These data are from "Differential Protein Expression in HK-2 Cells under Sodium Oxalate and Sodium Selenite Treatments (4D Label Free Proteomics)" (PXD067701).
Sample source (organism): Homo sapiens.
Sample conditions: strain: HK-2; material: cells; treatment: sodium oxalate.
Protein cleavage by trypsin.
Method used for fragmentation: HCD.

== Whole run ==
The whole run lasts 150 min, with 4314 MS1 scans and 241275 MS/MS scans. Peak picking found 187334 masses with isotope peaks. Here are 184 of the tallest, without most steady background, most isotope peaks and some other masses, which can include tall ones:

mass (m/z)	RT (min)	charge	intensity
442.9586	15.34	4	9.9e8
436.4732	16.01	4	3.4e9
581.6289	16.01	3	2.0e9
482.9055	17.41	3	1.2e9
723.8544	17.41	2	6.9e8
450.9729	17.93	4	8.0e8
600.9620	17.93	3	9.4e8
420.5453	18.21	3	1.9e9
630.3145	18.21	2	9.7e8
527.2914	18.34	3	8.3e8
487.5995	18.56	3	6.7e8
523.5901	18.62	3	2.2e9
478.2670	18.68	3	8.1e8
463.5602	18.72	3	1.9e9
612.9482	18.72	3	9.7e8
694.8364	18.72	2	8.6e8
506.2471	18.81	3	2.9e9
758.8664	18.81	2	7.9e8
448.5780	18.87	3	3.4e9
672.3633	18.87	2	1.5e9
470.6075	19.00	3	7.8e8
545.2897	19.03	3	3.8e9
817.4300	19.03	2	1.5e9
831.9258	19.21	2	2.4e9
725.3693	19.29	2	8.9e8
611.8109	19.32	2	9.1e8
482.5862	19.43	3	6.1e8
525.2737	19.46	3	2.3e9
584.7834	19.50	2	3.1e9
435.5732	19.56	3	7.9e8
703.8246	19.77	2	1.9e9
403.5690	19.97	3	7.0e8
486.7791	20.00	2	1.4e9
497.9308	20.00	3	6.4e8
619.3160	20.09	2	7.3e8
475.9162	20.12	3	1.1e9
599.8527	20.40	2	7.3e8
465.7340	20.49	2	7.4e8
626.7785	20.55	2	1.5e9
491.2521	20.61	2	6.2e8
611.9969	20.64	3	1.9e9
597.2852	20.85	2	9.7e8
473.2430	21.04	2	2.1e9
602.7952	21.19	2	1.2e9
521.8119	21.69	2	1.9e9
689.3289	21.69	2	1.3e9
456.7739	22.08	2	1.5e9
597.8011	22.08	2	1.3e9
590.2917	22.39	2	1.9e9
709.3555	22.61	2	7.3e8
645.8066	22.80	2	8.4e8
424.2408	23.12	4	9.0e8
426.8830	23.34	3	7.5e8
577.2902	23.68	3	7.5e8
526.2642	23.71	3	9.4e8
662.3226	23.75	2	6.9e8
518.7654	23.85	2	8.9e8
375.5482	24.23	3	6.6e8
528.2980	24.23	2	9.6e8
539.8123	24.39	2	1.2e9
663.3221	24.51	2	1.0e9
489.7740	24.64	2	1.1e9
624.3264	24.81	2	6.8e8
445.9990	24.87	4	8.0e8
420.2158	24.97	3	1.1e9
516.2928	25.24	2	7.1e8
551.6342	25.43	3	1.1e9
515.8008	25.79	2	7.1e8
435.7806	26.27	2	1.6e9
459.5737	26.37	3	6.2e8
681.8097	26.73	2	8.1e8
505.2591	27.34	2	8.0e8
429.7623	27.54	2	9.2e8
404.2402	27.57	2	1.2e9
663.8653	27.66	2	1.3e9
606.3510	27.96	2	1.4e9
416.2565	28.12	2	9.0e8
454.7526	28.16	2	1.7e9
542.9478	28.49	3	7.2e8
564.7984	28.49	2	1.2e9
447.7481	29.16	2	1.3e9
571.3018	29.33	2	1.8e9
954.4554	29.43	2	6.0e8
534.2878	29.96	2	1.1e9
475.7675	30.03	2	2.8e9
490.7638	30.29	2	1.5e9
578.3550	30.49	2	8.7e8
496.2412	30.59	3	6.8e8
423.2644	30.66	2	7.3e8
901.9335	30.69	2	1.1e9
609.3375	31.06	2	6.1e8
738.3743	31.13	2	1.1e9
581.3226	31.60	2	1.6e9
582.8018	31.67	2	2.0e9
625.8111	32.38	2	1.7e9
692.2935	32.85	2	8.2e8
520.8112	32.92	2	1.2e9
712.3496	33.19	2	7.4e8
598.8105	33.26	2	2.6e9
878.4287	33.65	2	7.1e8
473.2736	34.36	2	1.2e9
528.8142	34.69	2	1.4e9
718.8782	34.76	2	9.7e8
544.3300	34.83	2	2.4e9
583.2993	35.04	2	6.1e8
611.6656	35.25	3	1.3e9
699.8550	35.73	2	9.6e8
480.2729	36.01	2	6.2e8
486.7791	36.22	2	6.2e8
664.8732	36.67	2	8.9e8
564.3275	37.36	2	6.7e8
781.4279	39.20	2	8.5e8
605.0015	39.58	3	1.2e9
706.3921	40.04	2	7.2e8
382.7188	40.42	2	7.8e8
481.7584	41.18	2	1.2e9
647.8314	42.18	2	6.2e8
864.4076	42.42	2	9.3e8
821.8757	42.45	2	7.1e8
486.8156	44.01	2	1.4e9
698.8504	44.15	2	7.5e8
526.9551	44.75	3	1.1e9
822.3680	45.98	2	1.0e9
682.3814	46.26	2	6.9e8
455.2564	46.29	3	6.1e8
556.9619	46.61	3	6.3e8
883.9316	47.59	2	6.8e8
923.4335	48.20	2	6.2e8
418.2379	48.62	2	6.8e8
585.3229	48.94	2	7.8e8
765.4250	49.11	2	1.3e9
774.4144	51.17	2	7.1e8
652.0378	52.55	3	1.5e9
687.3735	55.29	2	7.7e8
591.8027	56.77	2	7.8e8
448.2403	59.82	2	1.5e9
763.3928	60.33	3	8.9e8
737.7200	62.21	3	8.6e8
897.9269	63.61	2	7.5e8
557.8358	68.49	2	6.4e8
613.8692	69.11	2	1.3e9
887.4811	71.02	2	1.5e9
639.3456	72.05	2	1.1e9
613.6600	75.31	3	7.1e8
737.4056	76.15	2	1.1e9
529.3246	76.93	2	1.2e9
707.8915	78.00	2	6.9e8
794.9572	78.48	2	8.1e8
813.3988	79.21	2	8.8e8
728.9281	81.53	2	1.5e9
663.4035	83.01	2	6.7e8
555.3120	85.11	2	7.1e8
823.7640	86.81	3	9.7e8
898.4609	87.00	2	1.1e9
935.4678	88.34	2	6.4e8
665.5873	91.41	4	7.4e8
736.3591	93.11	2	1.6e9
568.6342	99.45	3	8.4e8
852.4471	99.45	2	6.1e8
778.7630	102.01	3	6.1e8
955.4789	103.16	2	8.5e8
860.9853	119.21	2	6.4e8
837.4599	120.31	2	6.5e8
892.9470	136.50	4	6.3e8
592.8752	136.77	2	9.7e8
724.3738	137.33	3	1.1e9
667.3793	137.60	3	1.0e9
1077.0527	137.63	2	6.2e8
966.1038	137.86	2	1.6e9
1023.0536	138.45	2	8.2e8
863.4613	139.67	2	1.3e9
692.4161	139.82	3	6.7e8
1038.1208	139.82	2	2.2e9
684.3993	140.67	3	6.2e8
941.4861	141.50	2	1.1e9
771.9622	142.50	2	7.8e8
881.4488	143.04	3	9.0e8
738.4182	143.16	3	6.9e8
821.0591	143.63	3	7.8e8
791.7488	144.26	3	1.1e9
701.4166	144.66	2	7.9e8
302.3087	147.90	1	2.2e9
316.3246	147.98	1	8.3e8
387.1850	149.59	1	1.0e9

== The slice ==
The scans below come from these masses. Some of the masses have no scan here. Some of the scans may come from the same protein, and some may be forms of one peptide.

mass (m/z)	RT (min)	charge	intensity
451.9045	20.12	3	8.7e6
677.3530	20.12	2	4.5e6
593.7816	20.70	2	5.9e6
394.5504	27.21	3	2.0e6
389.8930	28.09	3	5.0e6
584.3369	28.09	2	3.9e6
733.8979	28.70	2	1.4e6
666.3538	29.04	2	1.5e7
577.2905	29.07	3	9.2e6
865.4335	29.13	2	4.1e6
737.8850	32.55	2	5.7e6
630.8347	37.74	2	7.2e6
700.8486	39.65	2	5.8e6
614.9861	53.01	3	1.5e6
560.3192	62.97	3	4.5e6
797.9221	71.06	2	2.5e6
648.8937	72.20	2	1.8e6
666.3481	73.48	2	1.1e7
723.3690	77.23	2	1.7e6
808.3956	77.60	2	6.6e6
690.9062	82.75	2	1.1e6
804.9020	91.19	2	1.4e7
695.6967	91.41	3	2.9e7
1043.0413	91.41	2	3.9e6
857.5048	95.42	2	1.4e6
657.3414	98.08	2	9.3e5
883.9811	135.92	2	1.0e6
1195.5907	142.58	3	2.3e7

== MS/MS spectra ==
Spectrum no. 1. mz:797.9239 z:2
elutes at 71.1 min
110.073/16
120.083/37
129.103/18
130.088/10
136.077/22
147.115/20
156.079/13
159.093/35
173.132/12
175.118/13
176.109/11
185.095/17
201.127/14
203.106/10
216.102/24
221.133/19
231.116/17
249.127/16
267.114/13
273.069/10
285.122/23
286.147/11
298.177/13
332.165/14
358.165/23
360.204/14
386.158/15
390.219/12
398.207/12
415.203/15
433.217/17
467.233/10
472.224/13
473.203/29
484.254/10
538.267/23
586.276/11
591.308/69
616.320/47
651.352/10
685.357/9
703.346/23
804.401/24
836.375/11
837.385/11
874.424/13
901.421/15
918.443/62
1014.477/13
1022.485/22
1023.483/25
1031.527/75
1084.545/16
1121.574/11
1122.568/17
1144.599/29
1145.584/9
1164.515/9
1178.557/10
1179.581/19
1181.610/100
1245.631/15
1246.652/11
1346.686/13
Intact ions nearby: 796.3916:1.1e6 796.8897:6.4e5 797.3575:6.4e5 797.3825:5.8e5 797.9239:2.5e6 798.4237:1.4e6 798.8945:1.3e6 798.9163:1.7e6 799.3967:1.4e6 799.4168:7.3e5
Shortlist: {"FTTTLLNTSPEGWK": "very high"}
Protein: DNA-dependent protein kinase catalytic subunit (PRKDC, P78527)
Interpreted peaks: 120.083 -> Imm-F; 129.103 -> y1-H2O; 130.088 -> y1-NH3; 147.115 -> y1; 159.093 -> Imm-W; 221.133 -> a2; 231.116 -> b2-H2O; 249.127 -> b2; 332.165 -> b3-H2O; 390.219 -> y3; 433.217 -> b4-H2O; 616.320 -> y5; 703.346 -> y6; 804.401 -> y7; 901.421 -> y8-NH3; 918.443 -> y8; 1014.477 -> y9-NH3; 1031.527 -> y9; 1144.599 -> y10; 1245.631 -> y11; 1346.686 -> y12

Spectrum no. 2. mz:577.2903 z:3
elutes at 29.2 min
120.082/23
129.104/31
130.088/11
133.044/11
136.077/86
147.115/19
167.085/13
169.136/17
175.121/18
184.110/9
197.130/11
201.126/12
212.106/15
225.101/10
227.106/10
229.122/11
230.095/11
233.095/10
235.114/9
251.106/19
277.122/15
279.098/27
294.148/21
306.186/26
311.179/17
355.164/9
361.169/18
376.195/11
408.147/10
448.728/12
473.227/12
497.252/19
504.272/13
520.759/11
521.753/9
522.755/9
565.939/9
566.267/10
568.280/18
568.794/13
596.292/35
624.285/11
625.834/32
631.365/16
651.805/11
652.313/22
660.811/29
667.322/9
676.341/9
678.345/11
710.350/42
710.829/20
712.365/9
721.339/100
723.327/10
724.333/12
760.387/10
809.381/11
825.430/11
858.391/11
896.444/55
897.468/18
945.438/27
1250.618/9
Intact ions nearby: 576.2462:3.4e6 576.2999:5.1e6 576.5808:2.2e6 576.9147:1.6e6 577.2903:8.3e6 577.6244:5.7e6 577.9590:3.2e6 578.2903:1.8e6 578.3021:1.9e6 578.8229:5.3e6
Shortlist: {"NPVVEFVSHPSTTC[Carbamidomethyl]R": "very high"}
Protein: DNA-dependent protein kinase catalytic subunit (PRKDC, P78527)
Interpreted peaks: 120.082 -> Imm-F; 133.044 -> Imm-C(cam); 175.121 -> y1; 184.110 -> a2; 212.106 -> b2; 294.148 -> b3-NH3; 311.179 -> b3; 361.169 -> y6++; 522.755 -> y9++; 596.292 -> y10++; 624.285 -> y5; 651.805 -> y11-H2O++; 660.811 -> y11++; 710.350 -> y12++; 721.339 -> y6; 858.391 -> y7; 945.438 -> y8

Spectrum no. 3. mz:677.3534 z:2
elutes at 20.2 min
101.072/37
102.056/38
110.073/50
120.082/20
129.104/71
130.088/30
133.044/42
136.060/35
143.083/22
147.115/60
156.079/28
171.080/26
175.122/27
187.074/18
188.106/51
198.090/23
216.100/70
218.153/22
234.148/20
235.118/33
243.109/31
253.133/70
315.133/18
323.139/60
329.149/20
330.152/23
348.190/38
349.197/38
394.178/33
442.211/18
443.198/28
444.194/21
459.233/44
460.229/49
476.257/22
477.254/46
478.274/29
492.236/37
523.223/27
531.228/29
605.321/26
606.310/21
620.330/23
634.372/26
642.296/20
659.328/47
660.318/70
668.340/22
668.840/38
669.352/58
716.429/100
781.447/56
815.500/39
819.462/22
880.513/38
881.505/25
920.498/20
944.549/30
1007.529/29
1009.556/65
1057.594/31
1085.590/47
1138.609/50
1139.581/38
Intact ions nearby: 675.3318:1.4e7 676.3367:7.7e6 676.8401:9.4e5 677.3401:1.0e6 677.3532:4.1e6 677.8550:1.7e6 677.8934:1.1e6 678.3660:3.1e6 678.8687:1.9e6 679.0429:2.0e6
Shortlist: {"NTEEVFRPYAK": "very high"}
Protein: DNA-dependent protein kinase catalytic subunit (PRKDC, P78527)
Interpreted peaks: 102.056 -> Imm-E; 120.082 -> Imm-F; 129.104 -> y1-H2O; 130.088 -> y1-NH3; 147.115 -> y1; 188.106 -> a2; 198.090 -> b2-H2O; 216.100 -> b2; 218.153 -> y2; 478.274 -> y4; 620.330 -> y10++; 634.372 -> y5; 668.340 -> prec-H2O++; 668.840 -> prec-NH3++; 781.447 -> y6; 880.513 -> y7; 1009.556 -> y8; 1138.609 -> y9

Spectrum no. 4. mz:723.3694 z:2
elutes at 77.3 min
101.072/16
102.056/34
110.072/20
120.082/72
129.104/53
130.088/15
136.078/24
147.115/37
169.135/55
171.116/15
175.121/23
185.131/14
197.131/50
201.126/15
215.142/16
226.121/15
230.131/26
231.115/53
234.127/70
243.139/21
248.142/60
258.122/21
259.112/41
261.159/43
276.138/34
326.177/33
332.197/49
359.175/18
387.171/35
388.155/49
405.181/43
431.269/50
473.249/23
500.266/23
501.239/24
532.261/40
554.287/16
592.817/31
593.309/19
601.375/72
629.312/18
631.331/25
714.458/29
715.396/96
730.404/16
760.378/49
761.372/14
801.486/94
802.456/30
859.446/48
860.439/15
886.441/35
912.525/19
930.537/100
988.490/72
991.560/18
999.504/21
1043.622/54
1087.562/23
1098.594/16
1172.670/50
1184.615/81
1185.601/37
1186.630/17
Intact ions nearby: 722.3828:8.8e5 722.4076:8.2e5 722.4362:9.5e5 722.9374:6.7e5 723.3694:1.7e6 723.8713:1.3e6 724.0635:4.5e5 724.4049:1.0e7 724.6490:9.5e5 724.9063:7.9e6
Shortlist: {"NFPVEVEVPMER": "very high"}
Protein: DNA-dependent protein kinase catalytic subunit (PRKDC, P78527)
Interpreted peaks: 102.056 -> Imm-E; 120.082 -> Imm-F; 175.121 -> y1; 234.127 -> a2; 326.177 -> PVE internal; 359.175 -> b3; 473.249 -> FPVE internal; 532.261 -> y4; 554.287 -> PVEVE internal; 592.817 -> y10++; 631.331 -> y5; 760.378 -> y6; 859.446 -> y7; 988.490 -> y8; 1087.562 -> y9; 1184.615 -> y10

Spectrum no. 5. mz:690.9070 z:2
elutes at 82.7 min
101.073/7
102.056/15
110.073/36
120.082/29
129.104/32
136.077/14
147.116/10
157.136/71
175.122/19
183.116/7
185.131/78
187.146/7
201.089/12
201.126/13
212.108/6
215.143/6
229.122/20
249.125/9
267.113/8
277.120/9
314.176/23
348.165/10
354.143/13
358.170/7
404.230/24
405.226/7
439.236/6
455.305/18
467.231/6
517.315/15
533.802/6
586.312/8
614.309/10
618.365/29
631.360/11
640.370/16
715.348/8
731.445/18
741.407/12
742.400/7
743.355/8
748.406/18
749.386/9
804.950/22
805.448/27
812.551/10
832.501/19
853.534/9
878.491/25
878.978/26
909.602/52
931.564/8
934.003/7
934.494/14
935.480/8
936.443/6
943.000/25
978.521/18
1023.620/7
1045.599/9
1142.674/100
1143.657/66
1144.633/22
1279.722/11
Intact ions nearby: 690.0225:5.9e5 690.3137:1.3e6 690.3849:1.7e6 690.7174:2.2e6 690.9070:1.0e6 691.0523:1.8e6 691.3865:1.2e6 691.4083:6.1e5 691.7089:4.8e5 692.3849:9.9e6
Shortlist: {"IDENPGLQLIIR": "high"}
Protein: DNA-dependent protein kinase catalytic subunit (PRKDC, P78527)
Interpreted peaks: 101.073 -> Imm-Q; 102.056 -> Imm-E; 175.122 -> y1; 201.126 -> a2; 229.122 -> b2; 358.170 -> b3; 455.305 -> y8++; 812.551 -> y7; 909.602 -> y8

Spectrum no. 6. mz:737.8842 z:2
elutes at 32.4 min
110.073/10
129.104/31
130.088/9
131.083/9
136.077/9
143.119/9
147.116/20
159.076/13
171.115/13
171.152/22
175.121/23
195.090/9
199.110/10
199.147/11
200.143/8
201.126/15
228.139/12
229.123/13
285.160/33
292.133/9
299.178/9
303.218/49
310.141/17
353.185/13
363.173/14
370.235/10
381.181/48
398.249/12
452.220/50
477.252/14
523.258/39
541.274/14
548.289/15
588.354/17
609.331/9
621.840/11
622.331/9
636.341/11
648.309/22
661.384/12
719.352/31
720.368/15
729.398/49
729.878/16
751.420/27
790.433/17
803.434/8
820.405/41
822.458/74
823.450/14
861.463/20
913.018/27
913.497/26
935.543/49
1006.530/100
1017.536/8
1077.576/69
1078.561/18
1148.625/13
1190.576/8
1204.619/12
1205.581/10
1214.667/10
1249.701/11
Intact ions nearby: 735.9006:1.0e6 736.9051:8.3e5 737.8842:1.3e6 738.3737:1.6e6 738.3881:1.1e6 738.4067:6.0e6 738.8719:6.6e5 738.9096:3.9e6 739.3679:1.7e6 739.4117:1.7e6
Shortlist: {"AVNLAWTAGNSNTR": "high"}
Protein: Non-selective voltage-gated ion channel VDAC1 (VDAC1, P21796)
Interpreted peaks: 143.119 -> a2; 171.115 -> b2; 175.121 -> y1; 285.160 -> b3; 398.249 -> b4; 477.252 -> y4; 648.309 -> y6; 719.352 -> y7; 820.405 -> y8

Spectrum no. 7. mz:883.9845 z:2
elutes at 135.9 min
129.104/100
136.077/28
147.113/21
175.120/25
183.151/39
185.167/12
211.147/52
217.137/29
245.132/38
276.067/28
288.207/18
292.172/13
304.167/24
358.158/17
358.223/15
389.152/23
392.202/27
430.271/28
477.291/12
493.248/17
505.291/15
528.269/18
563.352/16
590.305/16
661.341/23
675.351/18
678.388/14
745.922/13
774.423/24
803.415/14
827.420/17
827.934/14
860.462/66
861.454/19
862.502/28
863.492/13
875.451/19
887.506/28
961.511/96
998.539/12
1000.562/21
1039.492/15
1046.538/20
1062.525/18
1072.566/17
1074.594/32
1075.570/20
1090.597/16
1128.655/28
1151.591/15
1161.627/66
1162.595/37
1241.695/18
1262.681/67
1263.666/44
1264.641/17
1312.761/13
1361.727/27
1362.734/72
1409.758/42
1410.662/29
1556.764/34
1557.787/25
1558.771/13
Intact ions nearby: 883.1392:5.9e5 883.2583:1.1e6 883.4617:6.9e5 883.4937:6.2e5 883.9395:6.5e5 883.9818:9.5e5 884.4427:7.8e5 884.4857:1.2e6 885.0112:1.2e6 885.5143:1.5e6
Shortlist: {"LPFFTSLTGGSLEELR": "very high"}
Protein: DNA-dependent protein kinase catalytic subunit (PRKDC, P78527)
Interpreted peaks: 175.120 -> y1; 183.151 -> a2; 211.147 -> b2; 288.207 -> y2; 358.223 -> b3; 392.202 -> PFF internal; 477.291 -> a4; 493.248 -> PFFT internal; 505.291 -> b4; 675.351 -> b6-H2O; 827.420 -> y15++; 860.462 -> y8; 875.451 -> prec-NH3++; 961.511 -> y9; 1074.594 -> y10; 1161.627 -> y11; 1262.681 -> y12; 1409.758 -> y13

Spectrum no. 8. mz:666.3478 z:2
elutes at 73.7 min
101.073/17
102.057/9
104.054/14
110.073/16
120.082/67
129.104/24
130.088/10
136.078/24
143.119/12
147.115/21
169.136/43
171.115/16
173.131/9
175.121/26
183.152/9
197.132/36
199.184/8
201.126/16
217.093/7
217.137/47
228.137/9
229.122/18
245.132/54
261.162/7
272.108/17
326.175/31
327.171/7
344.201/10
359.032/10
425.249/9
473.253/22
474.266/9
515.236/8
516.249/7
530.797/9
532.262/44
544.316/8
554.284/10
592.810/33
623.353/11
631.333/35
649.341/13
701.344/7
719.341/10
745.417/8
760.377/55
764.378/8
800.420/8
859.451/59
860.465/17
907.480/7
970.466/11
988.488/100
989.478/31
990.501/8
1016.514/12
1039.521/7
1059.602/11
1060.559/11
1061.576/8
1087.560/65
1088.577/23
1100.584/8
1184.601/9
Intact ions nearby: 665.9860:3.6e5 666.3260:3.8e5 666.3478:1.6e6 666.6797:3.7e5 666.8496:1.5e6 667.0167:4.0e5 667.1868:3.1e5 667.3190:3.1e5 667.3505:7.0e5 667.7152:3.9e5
Relative to scan 4, this peptide measures about 114.04 Da lighter. Recurring here: scan 4's y4, y5, y6, y7, y8, y9, y10 and y10++. Moved by the same mass: scan 4's b3 to 245.132 (b2 here).
Shortlist: {"FPVEVEVPMER": "very high"}
Protein: DNA-dependent protein kinase catalytic subunit (PRKDC, P78527)
Interpreted peaks: 102.057 -> Imm-E; 104.054 -> Imm-M; 120.082 -> Imm-F; 169.136 -> PV-CO internal; 175.121 -> y1; 197.132 -> PV internal; 201.126 -> VE-CO internal; 217.137 -> a2; 229.122 -> VE internal; 245.132 -> b2; 326.175 -> PVE internal; 344.201 -> b3; 515.236 -> y4-NH3; 532.262 -> y4; 592.810 -> y10++; 631.333 -> y5; 760.377 -> y6; 800.420 -> b7; 859.451 -> y7; 970.466 -> y8-H2O; 988.488 -> y8; 1087.560 -> y9; 1184.601 -> y10

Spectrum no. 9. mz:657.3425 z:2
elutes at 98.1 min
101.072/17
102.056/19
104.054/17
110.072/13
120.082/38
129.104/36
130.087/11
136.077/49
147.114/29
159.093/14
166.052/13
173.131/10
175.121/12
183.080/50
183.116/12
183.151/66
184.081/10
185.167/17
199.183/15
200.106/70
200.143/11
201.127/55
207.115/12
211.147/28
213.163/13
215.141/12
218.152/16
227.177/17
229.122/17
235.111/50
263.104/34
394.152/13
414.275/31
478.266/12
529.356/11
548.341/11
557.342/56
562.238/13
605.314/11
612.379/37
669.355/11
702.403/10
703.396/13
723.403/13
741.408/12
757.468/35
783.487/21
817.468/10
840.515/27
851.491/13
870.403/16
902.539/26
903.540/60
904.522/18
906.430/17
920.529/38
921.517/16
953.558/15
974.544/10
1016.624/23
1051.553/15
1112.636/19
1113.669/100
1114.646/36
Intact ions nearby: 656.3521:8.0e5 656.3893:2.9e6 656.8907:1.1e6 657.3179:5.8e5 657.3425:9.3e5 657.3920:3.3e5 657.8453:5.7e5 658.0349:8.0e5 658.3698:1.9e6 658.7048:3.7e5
Shortlist: {"DFMYVELIQR": "moderate"}
Protein: DNA-dependent protein kinase catalytic subunit (PRKDC, P78527), if the peptide is right
Interpreted peaks: 101.072 -> Imm-Q; 102.056 -> Imm-E; 104.054 -> Imm-M; 120.082 -> Imm-F; 136.077 -> Imm-Y; 175.121 -> y1; 235.111 -> a2; 263.104 -> b2; 394.152 -> b3; 529.356 -> y4; 757.468 -> y6; 920.529 -> y7; 1051.553 -> y8

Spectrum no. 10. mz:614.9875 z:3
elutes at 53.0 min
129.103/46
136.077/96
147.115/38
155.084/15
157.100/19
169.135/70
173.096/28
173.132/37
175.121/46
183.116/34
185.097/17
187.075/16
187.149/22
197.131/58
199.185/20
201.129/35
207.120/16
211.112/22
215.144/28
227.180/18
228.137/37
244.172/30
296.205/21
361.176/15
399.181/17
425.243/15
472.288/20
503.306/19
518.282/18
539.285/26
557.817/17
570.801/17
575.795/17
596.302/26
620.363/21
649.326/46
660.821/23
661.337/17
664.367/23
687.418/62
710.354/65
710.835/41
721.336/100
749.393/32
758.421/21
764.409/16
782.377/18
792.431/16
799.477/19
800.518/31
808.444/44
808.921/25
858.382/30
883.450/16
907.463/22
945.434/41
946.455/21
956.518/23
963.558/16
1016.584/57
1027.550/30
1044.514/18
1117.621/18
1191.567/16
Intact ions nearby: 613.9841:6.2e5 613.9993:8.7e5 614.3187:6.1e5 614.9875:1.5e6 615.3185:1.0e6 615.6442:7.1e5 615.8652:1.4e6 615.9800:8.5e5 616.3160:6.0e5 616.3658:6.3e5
Against scan 2, this peptide measures about 113.09 Da heavier. Recurring here: scan 2's y1, y6, y6++, y7, y8, y11++ and y12++.
Shortlist: {"LNPVVEFVSHPSTTC[Carbamidomethyl]R": "high"}
Protein: DNA-dependent protein kinase catalytic subunit (PRKDC, P78527)
Interpreted peaks: 175.121 -> y1; 211.112 -> b2-NH3; 228.137 -> b2; 361.176 -> y6++; 660.821 -> y11++; 710.354 -> y12++; 721.336 -> y6; 858.382 -> y7; 945.434 -> y8; 1044.514 -> y9; 1191.567 -> y10

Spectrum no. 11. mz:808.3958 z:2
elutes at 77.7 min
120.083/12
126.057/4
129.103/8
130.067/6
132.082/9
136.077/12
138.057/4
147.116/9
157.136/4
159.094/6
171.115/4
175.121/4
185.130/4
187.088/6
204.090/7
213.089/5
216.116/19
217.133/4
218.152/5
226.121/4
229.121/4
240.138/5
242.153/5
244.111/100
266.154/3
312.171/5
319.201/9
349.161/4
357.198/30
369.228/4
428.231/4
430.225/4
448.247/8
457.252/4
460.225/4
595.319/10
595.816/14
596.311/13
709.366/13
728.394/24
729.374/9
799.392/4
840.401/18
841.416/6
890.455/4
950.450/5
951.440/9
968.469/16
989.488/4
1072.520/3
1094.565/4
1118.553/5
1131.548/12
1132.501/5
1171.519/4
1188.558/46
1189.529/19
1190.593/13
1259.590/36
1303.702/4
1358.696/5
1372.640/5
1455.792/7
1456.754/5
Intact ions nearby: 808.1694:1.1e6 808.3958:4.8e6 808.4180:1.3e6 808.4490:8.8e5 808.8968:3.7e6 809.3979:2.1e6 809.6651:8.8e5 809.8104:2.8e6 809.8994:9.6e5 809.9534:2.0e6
Shortlist: {"GWLAGYQMNFETAK": "very high"}
Protein: Non-selective voltage-gated ion channel VDAC1 (VDAC1, P21796)
Interpreted peaks: 120.083 -> Imm-F; 129.103 -> y1-H2O; 136.077 -> Imm-Y; 147.116 -> y1; 157.136 -> LA-CO internal; 159.094 -> Imm-W; 185.130 -> LA internal; 216.116 -> a2; 218.152 -> y2; 242.153 -> LAG internal; 244.111 -> b2; 319.201 -> y3; 357.198 -> b3; 428.231 -> b4; 448.247 -> y4; 595.319 -> y5; 709.366 -> y6; 799.392 -> prec-H2O++; 840.401 -> y7; 950.450 -> y8-H2O; 951.440 -> y8-NH3; 968.469 -> y8; 1171.519 -> y10-NH3; 1188.558 -> y10; 1259.590 -> y11

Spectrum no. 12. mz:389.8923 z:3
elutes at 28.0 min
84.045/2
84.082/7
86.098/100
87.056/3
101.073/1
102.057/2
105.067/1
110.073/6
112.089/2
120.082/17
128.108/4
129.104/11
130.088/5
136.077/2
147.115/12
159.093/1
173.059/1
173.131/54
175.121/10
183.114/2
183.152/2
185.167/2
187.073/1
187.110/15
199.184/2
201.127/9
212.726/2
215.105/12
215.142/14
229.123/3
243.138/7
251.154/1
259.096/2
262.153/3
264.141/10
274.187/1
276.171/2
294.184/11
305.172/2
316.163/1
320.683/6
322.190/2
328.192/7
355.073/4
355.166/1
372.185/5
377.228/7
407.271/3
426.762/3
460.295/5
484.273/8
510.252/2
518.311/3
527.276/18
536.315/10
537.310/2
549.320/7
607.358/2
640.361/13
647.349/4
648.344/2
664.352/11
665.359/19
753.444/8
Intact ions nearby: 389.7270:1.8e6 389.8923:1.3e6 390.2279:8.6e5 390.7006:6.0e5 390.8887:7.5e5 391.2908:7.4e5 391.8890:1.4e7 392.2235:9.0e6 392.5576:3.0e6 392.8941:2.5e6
Shortlist: {"SIDVLLHQSR": "very high"}
Protein: DNA-dependent protein kinase catalytic subunit (PRKDC, P78527)
Interpreted peaks: 84.045 -> Imm-Q-NH3; 86.098 -> Imm-L/I; 101.073 -> Imm-Q; 110.073 -> Imm-H; 112.089 -> Imm-R-NH3; 173.131 -> a2; 175.121 -> y1; 183.114 -> b2-H2O; 187.110 -> DV-CO internal; 201.127 -> b2; 215.105 -> DV internal; 229.123 -> ID internal; 251.154 -> LH internal; 262.153 -> y2; 264.141 -> y4++; 320.683 -> y5++; 328.192 -> IDV internal; 377.228 -> y6++; 426.762 -> y7++; 484.273 -> y8++; 510.252 -> y4-NH3; 527.276 -> y4; 640.361 -> y5; 753.444 -> y6

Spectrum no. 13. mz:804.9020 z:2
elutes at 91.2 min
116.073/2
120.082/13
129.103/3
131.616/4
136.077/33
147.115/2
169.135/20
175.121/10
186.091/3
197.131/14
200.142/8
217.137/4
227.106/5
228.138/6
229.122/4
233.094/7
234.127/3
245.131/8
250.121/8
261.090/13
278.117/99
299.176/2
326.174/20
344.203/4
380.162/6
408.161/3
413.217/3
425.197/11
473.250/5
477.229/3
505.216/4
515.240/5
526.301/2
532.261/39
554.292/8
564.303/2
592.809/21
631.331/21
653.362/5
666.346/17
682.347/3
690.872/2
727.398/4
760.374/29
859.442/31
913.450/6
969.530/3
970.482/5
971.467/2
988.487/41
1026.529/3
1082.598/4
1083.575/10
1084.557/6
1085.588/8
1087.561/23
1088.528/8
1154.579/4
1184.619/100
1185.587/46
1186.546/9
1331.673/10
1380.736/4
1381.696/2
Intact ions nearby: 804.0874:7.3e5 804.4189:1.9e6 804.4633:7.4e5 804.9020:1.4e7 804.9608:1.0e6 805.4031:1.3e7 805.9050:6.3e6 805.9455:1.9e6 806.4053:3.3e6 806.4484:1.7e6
Against scan 4, this peptide measures about 163.07 Da heavier. The peaks in common include that scan's y4, y5, y6, y7, y8, y9, y10 and y10++.
Shortlist: {"YNFPVEVEVPMER": "very high"}
Protein: DNA-dependent protein kinase catalytic subunit (PRKDC, P78527)
Interpreted peaks: 120.082 -> Imm-F; 136.077 -> Imm-Y; 169.135 -> PV-CO internal; 175.121 -> y1; 197.131 -> PV internal; 217.137 -> FP-CO internal; 229.122 -> VE internal; 245.131 -> FP internal; 250.121 -> a2; 261.090 -> b2-NH3; 278.117 -> b2; 326.174 -> PVE internal; 344.203 -> FPV internal; 408.161 -> b3-NH3; 505.216 -> b4-NH3; 515.240 -> y4-NH3; 532.261 -> y4; 554.292 -> PVEVE internal; 592.809 -> y10++; 631.331 -> y5; 653.362 -> PVEVEV internal; 666.346 -> y11++; 760.374 -> y6; 859.442 -> y7; 970.482 -> y8-H2O; 971.467 -> y8-NH3; 988.487 -> y8; 1087.561 -> y9; 1184.619 -> y10; 1331.673 -> y11

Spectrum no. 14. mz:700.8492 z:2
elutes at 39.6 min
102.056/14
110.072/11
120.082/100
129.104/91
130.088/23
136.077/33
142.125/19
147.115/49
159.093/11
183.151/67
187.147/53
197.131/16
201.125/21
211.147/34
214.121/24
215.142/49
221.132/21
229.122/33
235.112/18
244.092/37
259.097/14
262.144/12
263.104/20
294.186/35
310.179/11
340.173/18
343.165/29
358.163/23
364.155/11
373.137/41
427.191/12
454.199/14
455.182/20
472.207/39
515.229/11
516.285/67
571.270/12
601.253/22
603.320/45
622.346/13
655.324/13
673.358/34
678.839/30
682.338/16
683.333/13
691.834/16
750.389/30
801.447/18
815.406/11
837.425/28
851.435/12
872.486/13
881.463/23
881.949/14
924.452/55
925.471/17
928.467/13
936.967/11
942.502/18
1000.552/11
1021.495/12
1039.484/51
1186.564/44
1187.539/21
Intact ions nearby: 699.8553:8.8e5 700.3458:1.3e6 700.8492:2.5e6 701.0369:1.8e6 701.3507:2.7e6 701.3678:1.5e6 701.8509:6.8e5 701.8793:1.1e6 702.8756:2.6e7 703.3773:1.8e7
Shortlist: {"LTFDSSFSPNTGK": "very high"}
Protein: Non-selective voltage-gated ion channel VDAC1 (VDAC1, P21796)
Interpreted peaks: 120.082 -> Imm-F; 129.104 -> y1-H2O; 130.088 -> y1-NH3; 147.115 -> y1; 187.147 -> a2; 197.131 -> b2-H2O; 215.142 -> b2; 364.155 -> TFD internal; 516.285 -> y5; 603.320 -> y6; 750.389 -> y7; 837.425 -> y8; 924.452 -> y9; 1039.484 -> y10; 1186.564 -> y11

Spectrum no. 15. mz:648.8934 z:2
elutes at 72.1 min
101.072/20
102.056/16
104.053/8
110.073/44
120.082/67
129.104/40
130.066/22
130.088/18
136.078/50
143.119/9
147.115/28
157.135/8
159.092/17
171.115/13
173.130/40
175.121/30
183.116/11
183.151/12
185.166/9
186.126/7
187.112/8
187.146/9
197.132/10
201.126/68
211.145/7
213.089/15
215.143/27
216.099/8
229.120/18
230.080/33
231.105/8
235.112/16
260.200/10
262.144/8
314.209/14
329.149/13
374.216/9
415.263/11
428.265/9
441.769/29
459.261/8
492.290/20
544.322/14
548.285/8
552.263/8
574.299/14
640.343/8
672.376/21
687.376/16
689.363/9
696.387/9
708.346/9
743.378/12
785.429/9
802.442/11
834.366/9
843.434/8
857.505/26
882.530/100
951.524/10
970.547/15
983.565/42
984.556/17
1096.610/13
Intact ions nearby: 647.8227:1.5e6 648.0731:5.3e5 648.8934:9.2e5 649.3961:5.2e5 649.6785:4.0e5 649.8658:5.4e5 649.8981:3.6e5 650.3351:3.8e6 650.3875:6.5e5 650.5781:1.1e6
Shortlist: {"SLITPLQAVAQR": "very high"}
Protein: DNA-dependent protein kinase catalytic subunit (PRKDC, P78527)
Interpreted peaks: 101.072 -> Imm-Q; 173.130 -> a2; 175.121 -> y1; 183.116 -> b2-H2O; 201.126 -> b2; 314.209 -> b3; 374.216 -> y3; 415.263 -> b4; 441.769 -> y8++; 492.290 -> y9++; 544.322 -> y5; 672.376 -> y6; 882.530 -> y8; 983.565 -> y9

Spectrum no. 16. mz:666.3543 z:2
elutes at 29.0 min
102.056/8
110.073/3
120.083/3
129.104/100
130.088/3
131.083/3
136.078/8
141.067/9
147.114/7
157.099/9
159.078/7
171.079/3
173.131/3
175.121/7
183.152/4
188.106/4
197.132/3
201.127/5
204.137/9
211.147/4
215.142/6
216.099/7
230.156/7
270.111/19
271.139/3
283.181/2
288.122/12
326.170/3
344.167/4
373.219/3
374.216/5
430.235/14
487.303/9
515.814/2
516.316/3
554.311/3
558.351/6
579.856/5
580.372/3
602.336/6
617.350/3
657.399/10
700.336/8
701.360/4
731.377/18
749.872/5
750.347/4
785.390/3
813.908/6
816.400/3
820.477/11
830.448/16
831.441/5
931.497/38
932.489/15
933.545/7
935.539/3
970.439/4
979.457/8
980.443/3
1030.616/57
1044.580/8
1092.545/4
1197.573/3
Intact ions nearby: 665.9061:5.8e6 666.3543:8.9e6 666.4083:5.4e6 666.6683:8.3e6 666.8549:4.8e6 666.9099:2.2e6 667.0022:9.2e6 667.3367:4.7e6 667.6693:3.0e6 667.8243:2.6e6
Shortlist: {"GTEITVEDQLAR": "very high"}
Protein: Non-selective voltage-gated ion channel VDAC1 (VDAC1, P21796)
Interpreted peaks: 102.056 -> Imm-E; 131.083 -> a2; 141.067 -> b2-H2O; 159.078 -> b2; 175.121 -> y1; 270.111 -> b3-H2O; 288.122 -> b3; 487.303 -> y4; 602.336 -> y5; 731.377 -> y6; 830.448 -> y7; 931.497 -> y8; 1044.580 -> y9

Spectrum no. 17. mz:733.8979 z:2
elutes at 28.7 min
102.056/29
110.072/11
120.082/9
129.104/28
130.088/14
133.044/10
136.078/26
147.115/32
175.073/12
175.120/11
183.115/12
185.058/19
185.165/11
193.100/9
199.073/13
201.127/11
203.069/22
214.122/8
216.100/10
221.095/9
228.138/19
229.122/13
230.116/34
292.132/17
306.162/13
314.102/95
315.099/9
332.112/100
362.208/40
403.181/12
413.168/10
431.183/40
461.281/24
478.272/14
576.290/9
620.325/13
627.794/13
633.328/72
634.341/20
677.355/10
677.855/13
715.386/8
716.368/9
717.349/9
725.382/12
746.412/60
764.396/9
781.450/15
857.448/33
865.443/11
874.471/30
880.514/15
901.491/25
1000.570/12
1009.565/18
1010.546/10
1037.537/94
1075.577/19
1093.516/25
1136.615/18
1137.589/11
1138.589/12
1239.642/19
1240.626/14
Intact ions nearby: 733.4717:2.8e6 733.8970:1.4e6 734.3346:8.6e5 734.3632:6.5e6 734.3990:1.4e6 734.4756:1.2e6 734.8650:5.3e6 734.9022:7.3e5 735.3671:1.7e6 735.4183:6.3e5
Relative to scan 3, the neutral mass is about 113.09 Da heavier. Recurring here: scan 3's y1, y4, y6, y7, y8, y9 and y10++.
Shortlist: {"INTEEVFRPYAK": "very high"}
Protein: DNA-dependent protein kinase catalytic subunit (PRKDC, P78527)
Interpreted peaks: 102.056 -> Imm-E; 120.082 -> Imm-F; 129.104 -> y1-H2O; 130.088 -> y1-NH3; 136.078 -> Imm-Y; 147.115 -> y1; 201.127 -> y2-NH3; 228.138 -> b2; 478.272 -> y4; 620.325 -> y10++; 677.355 -> y11++; 677.855 -> y11++ isotope; 725.382 -> prec-NH3++; 781.450 -> y6; 880.514 -> y7; 1009.565 -> y8; 1138.589 -> y9; 1239.642 -> y10

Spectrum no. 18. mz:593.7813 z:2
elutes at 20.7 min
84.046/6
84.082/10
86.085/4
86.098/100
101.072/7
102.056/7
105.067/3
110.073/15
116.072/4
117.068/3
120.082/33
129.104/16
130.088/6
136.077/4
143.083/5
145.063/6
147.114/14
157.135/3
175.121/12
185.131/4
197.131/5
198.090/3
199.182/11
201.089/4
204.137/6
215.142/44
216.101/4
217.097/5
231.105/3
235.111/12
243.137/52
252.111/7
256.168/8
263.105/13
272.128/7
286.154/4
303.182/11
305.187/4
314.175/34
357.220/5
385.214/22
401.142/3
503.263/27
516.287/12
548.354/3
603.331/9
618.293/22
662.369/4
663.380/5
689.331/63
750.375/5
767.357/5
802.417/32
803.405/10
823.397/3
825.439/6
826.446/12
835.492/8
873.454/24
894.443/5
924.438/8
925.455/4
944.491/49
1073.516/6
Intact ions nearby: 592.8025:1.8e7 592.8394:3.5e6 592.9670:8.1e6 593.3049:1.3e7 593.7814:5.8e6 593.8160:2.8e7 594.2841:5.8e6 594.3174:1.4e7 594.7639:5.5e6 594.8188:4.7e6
Compared with scan 14, this peptide measures about 214.14 Da lighter. Recurring here: scan 14's y1, y5, y7 and y9.
Shortlist: {"FDSSFSPNTGK": "high"}
Protein: Non-selective voltage-gated ion channel VDAC1 (VDAC1, P21796)
Interpreted peaks: 84.082 -> Imm-K-NH3; 120.082 -> Imm-F; 129.104 -> y1-H2O; 130.088 -> y1-NH3; 147.114 -> y1; 204.137 -> y2; 235.111 -> a2; 263.105 -> b2; 305.187 -> y3; 516.287 -> y5; 750.375 -> y7; 924.438 -> y9

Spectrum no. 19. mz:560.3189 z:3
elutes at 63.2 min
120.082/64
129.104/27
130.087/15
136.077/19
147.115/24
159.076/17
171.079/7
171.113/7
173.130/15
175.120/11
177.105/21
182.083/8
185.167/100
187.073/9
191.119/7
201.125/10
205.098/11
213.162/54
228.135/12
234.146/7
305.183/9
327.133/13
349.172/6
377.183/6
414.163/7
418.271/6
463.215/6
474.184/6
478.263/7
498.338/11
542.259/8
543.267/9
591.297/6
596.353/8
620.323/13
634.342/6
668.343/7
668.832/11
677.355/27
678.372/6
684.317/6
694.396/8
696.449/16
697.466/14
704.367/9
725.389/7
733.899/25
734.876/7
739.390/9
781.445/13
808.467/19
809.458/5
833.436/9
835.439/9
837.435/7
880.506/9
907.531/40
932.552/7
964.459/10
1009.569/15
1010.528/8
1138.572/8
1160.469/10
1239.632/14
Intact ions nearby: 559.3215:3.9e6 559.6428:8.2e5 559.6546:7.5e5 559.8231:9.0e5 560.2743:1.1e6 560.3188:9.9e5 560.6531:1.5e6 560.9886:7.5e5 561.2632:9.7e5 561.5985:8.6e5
Compared with scan 17, the neutral mass is about 212.15 Da heavier. Recurring here: scan 17's y4, y6, y7, y8, y9, y10, y10++ and y11++.
Shortlist: {"LVINTEEVFRPYAK": "very high"}
Protein: DNA-dependent protein kinase catalytic subunit (PRKDC, P78527)
Interpreted peaks: 120.082 -> Imm-F; 129.104 -> y1-H2O; 130.087 -> y1-NH3; 136.077 -> Imm-Y; 147.115 -> y1; 185.167 -> a2; 201.125 -> y2-NH3; 213.162 -> b2; 228.135 -> IN internal; 474.184 -> NTEE internal; 478.263 -> y4; 620.323 -> y10++; 668.343 -> y11-H2O++; 668.832 -> y11-NH3++; 677.355 -> y11++; 725.389 -> y12-NH3++; 733.899 -> y12++; 781.445 -> y6; 880.506 -> y7; 1009.569 -> y8; 1138.572 -> y9; 1239.632 -> y10

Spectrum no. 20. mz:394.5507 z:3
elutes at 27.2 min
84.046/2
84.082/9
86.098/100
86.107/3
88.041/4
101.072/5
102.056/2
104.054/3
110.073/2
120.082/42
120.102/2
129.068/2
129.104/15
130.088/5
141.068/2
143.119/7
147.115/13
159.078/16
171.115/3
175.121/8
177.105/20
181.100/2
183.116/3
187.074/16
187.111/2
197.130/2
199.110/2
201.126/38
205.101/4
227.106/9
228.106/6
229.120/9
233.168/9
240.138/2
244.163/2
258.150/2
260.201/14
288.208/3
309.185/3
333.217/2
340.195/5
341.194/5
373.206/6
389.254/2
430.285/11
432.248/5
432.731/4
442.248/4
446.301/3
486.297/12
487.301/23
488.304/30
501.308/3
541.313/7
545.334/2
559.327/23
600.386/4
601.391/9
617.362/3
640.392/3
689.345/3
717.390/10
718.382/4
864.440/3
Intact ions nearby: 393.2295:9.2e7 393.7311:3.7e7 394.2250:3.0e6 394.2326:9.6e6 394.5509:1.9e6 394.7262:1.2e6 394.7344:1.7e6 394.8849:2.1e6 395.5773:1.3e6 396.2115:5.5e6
Shortlist: {"GFLFSEKPEK": "moderate"}
Protein: DNA-dependent protein kinase catalytic subunit (PRKDC, P78527), if the peptide is right
Interpreted peaks: 84.046 -> Imm-E-H2O; 84.082 -> Imm-K-NH3; 86.098 -> Imm-L/I; 102.056 -> Imm-E; 120.082 -> Imm-F; 129.104 -> y1-H2O; 130.088 -> y1-NH3; 147.115 -> y1; 177.105 -> a2; 187.111 -> y3++; 205.101 -> b2; 258.150 -> y2-H2O; 373.206 -> y3; 432.731 -> y7++; 501.308 -> y4; 717.390 -> y6; 864.440 -> y7

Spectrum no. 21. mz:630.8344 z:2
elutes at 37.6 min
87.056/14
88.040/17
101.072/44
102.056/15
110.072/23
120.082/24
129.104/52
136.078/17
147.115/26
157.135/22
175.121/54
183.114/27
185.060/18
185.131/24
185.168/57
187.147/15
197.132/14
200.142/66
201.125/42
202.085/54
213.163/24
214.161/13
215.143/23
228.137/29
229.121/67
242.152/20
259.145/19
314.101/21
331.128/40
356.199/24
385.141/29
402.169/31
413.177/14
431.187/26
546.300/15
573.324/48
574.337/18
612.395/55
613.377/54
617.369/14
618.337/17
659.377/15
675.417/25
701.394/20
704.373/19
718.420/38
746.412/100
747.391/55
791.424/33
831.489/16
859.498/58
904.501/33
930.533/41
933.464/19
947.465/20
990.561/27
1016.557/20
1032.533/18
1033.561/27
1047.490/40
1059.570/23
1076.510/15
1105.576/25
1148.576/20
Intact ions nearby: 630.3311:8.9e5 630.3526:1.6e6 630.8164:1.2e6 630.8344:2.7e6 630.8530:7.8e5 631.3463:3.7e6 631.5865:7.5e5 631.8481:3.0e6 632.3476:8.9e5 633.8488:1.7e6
Shortlist: {"SNEAISLEEIR": "very high"}
Protein: DNA-dependent protein kinase catalytic subunit (PRKDC, P78527)
Interpreted peaks: 87.056 -> Imm-N; 102.056 -> Imm-E; 175.121 -> y1; 185.060 -> b2-NH3; 202.085 -> b2; 314.101 -> b3-NH3; 331.128 -> b3; 385.141 -> b4-NH3; 402.169 -> b4; 546.300 -> y4; 659.377 -> y5; 746.412 -> y6; 859.498 -> y7; 930.533 -> y8; 1059.570 -> y9

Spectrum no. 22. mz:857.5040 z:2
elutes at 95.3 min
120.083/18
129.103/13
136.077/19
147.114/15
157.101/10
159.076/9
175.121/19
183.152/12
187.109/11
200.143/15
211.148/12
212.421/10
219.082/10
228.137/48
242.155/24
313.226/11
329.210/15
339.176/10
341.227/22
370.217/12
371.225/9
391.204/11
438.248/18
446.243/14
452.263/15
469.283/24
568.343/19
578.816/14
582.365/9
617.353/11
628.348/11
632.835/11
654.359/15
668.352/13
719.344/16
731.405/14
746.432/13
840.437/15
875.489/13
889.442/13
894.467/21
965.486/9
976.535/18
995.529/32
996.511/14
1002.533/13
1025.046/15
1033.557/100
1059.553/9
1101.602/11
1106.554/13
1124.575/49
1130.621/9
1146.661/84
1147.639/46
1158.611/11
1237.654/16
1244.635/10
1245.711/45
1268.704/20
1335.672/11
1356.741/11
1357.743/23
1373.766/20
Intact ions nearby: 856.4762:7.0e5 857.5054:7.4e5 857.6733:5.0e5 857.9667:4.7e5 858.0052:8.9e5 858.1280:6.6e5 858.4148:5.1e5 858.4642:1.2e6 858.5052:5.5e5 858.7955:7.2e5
Shortlist: {"VGALQVLGTEAQSSLLK": "very high"}
Protein: DNA-dependent protein kinase catalytic subunit (PRKDC, P78527)
Interpreted peaks: 129.103 -> a2; 147.114 -> y1; 200.143 -> a3; 228.137 -> b3; 438.248 -> y8++; 469.283 -> b5; 568.343 -> b6; 746.432 -> y7; 875.489 -> y8; 976.535 -> y9; 1033.557 -> y10; 1237.654 -> b13-NH3; 1245.711 -> y12; 1356.741 -> y13-NH3; 1373.766 -> y13

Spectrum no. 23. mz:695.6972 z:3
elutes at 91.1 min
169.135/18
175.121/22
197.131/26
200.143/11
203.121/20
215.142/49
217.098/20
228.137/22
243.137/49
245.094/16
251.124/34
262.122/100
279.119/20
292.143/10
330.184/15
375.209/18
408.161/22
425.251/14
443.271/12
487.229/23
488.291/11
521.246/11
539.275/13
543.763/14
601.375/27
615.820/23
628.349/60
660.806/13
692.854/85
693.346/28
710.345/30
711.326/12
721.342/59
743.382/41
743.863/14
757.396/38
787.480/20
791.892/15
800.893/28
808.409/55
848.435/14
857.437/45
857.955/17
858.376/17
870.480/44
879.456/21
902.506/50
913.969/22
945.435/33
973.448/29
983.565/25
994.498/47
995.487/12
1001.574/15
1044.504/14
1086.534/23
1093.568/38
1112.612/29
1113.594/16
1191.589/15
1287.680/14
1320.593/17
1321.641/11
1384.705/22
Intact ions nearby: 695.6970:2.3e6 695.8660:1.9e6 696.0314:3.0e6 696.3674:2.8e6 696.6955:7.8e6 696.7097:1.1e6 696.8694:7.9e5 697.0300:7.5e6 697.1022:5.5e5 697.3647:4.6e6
Relative to scan 10, this peptide measures about 242.13 Da heavier. Recurring here: that scan's y1, y6, y8, y9, y10, y11++ and y12++.
Shortlist: {"ELLNPVVEFVSHPSTTC[Carbamidomethyl]R": "very high"}
Protein: DNA-dependent protein kinase catalytic subunit (PRKDC, P78527)
Interpreted peaks: 175.121 -> y1; 215.142 -> a2; 243.137 -> b2; 660.806 -> y11++; 710.345 -> y12++; 721.342 -> y6; 808.409 -> y14++; 945.435 -> y8; 1044.504 -> y9; 1191.589 -> y10; 1320.593 -> y11
Likely co-fragmented peptide: FMELLEPLNER [z=2] - 279.119 -> b2; 408.161 -> b3; 521.246 -> b4; 628.349 -> y5; 757.396 -> y6; 870.480 -> y7; 983.565 -> y8; 1112.612 -> y9

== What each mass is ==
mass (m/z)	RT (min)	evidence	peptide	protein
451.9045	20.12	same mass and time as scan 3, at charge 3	NTEEVFRPYAK	PRKDC
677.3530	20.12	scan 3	NTEEVFRPYAK	PRKDC
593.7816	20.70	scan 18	FDSSFSPNTGK	VDAC1
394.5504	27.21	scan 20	GFLFSEKPEK (uncertain)	PRKDC, if the peptide is right
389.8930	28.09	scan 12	SIDVLLHQSR	PRKDC
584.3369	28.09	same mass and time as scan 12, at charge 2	SIDVLLHQSR	PRKDC
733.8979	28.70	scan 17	INTEEVFRPYAK	PRKDC
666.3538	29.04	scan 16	GTEITVEDQLAR	VDAC1
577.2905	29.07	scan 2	NPVVEFVSHPSTTC[Carbamidomethyl]R	PRKDC
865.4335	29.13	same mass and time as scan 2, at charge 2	NPVVEFVSHPSTTC[Carbamidomethyl]R	PRKDC
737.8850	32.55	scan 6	AVNLAWTAGNSNTR	VDAC1
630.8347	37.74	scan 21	SNEAISLEEIR	PRKDC
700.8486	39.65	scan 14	LTFDSSFSPNTGK	VDAC1
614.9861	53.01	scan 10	LNPVVEFVSHPSTTC[Carbamidomethyl]R	PRKDC
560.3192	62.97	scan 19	LVINTEEVFRPYAK	PRKDC
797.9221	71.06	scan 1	FTTTLLNTSPEGWK	PRKDC
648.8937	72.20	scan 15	SLITPLQAVAQR	PRKDC
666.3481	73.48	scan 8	FPVEVEVPMER	PRKDC
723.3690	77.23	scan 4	NFPVEVEVPMER	PRKDC
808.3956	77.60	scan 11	GWLAGYQMNFETAK	VDAC1
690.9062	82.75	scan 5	IDENPGLQLIIR	PRKDC
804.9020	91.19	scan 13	YNFPVEVEVPMER	PRKDC
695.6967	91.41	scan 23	ELLNPVVEFVSHPSTTC[Carbamidomethyl]R	PRKDC
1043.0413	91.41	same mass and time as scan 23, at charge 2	ELLNPVVEFVSHPSTTC[Carbamidomethyl]R	PRKDC
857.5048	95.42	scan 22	VGALQVLGTEAQSSLLK	PRKDC
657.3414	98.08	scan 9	DFMYVELIQR (uncertain)	PRKDC, if the peptide is right
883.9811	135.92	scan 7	LPFFTSLTGGSLEELR	PRKDC
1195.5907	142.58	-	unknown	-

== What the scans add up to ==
- Scans 1, 2, 3, 4, 5, 7, 8, 10, 12, 13, 15, 17, 19, 21, 22 and 23: 16 peptides of DNA-dependent protein kinase catalytic subunit (PRKDC, P78527). These scans cover residues 842-852, 1276-1292, 1344-1357, 1696-1711, 1988-2000, 2149-2162, 2453-2470, 2511-2522, 2789-2800 and 3116-3125 of its 4128 residues. Scans 9 and 20 may belong here too.
- Scans 6, 11, 14, 16 and 18: 5 peptides of Non-selective voltage-gated ion channel VDAC1 (VDAC1, P21796). These scans cover residues 82-93, 97-109, 148-161 and 205-218 of its 283 residues.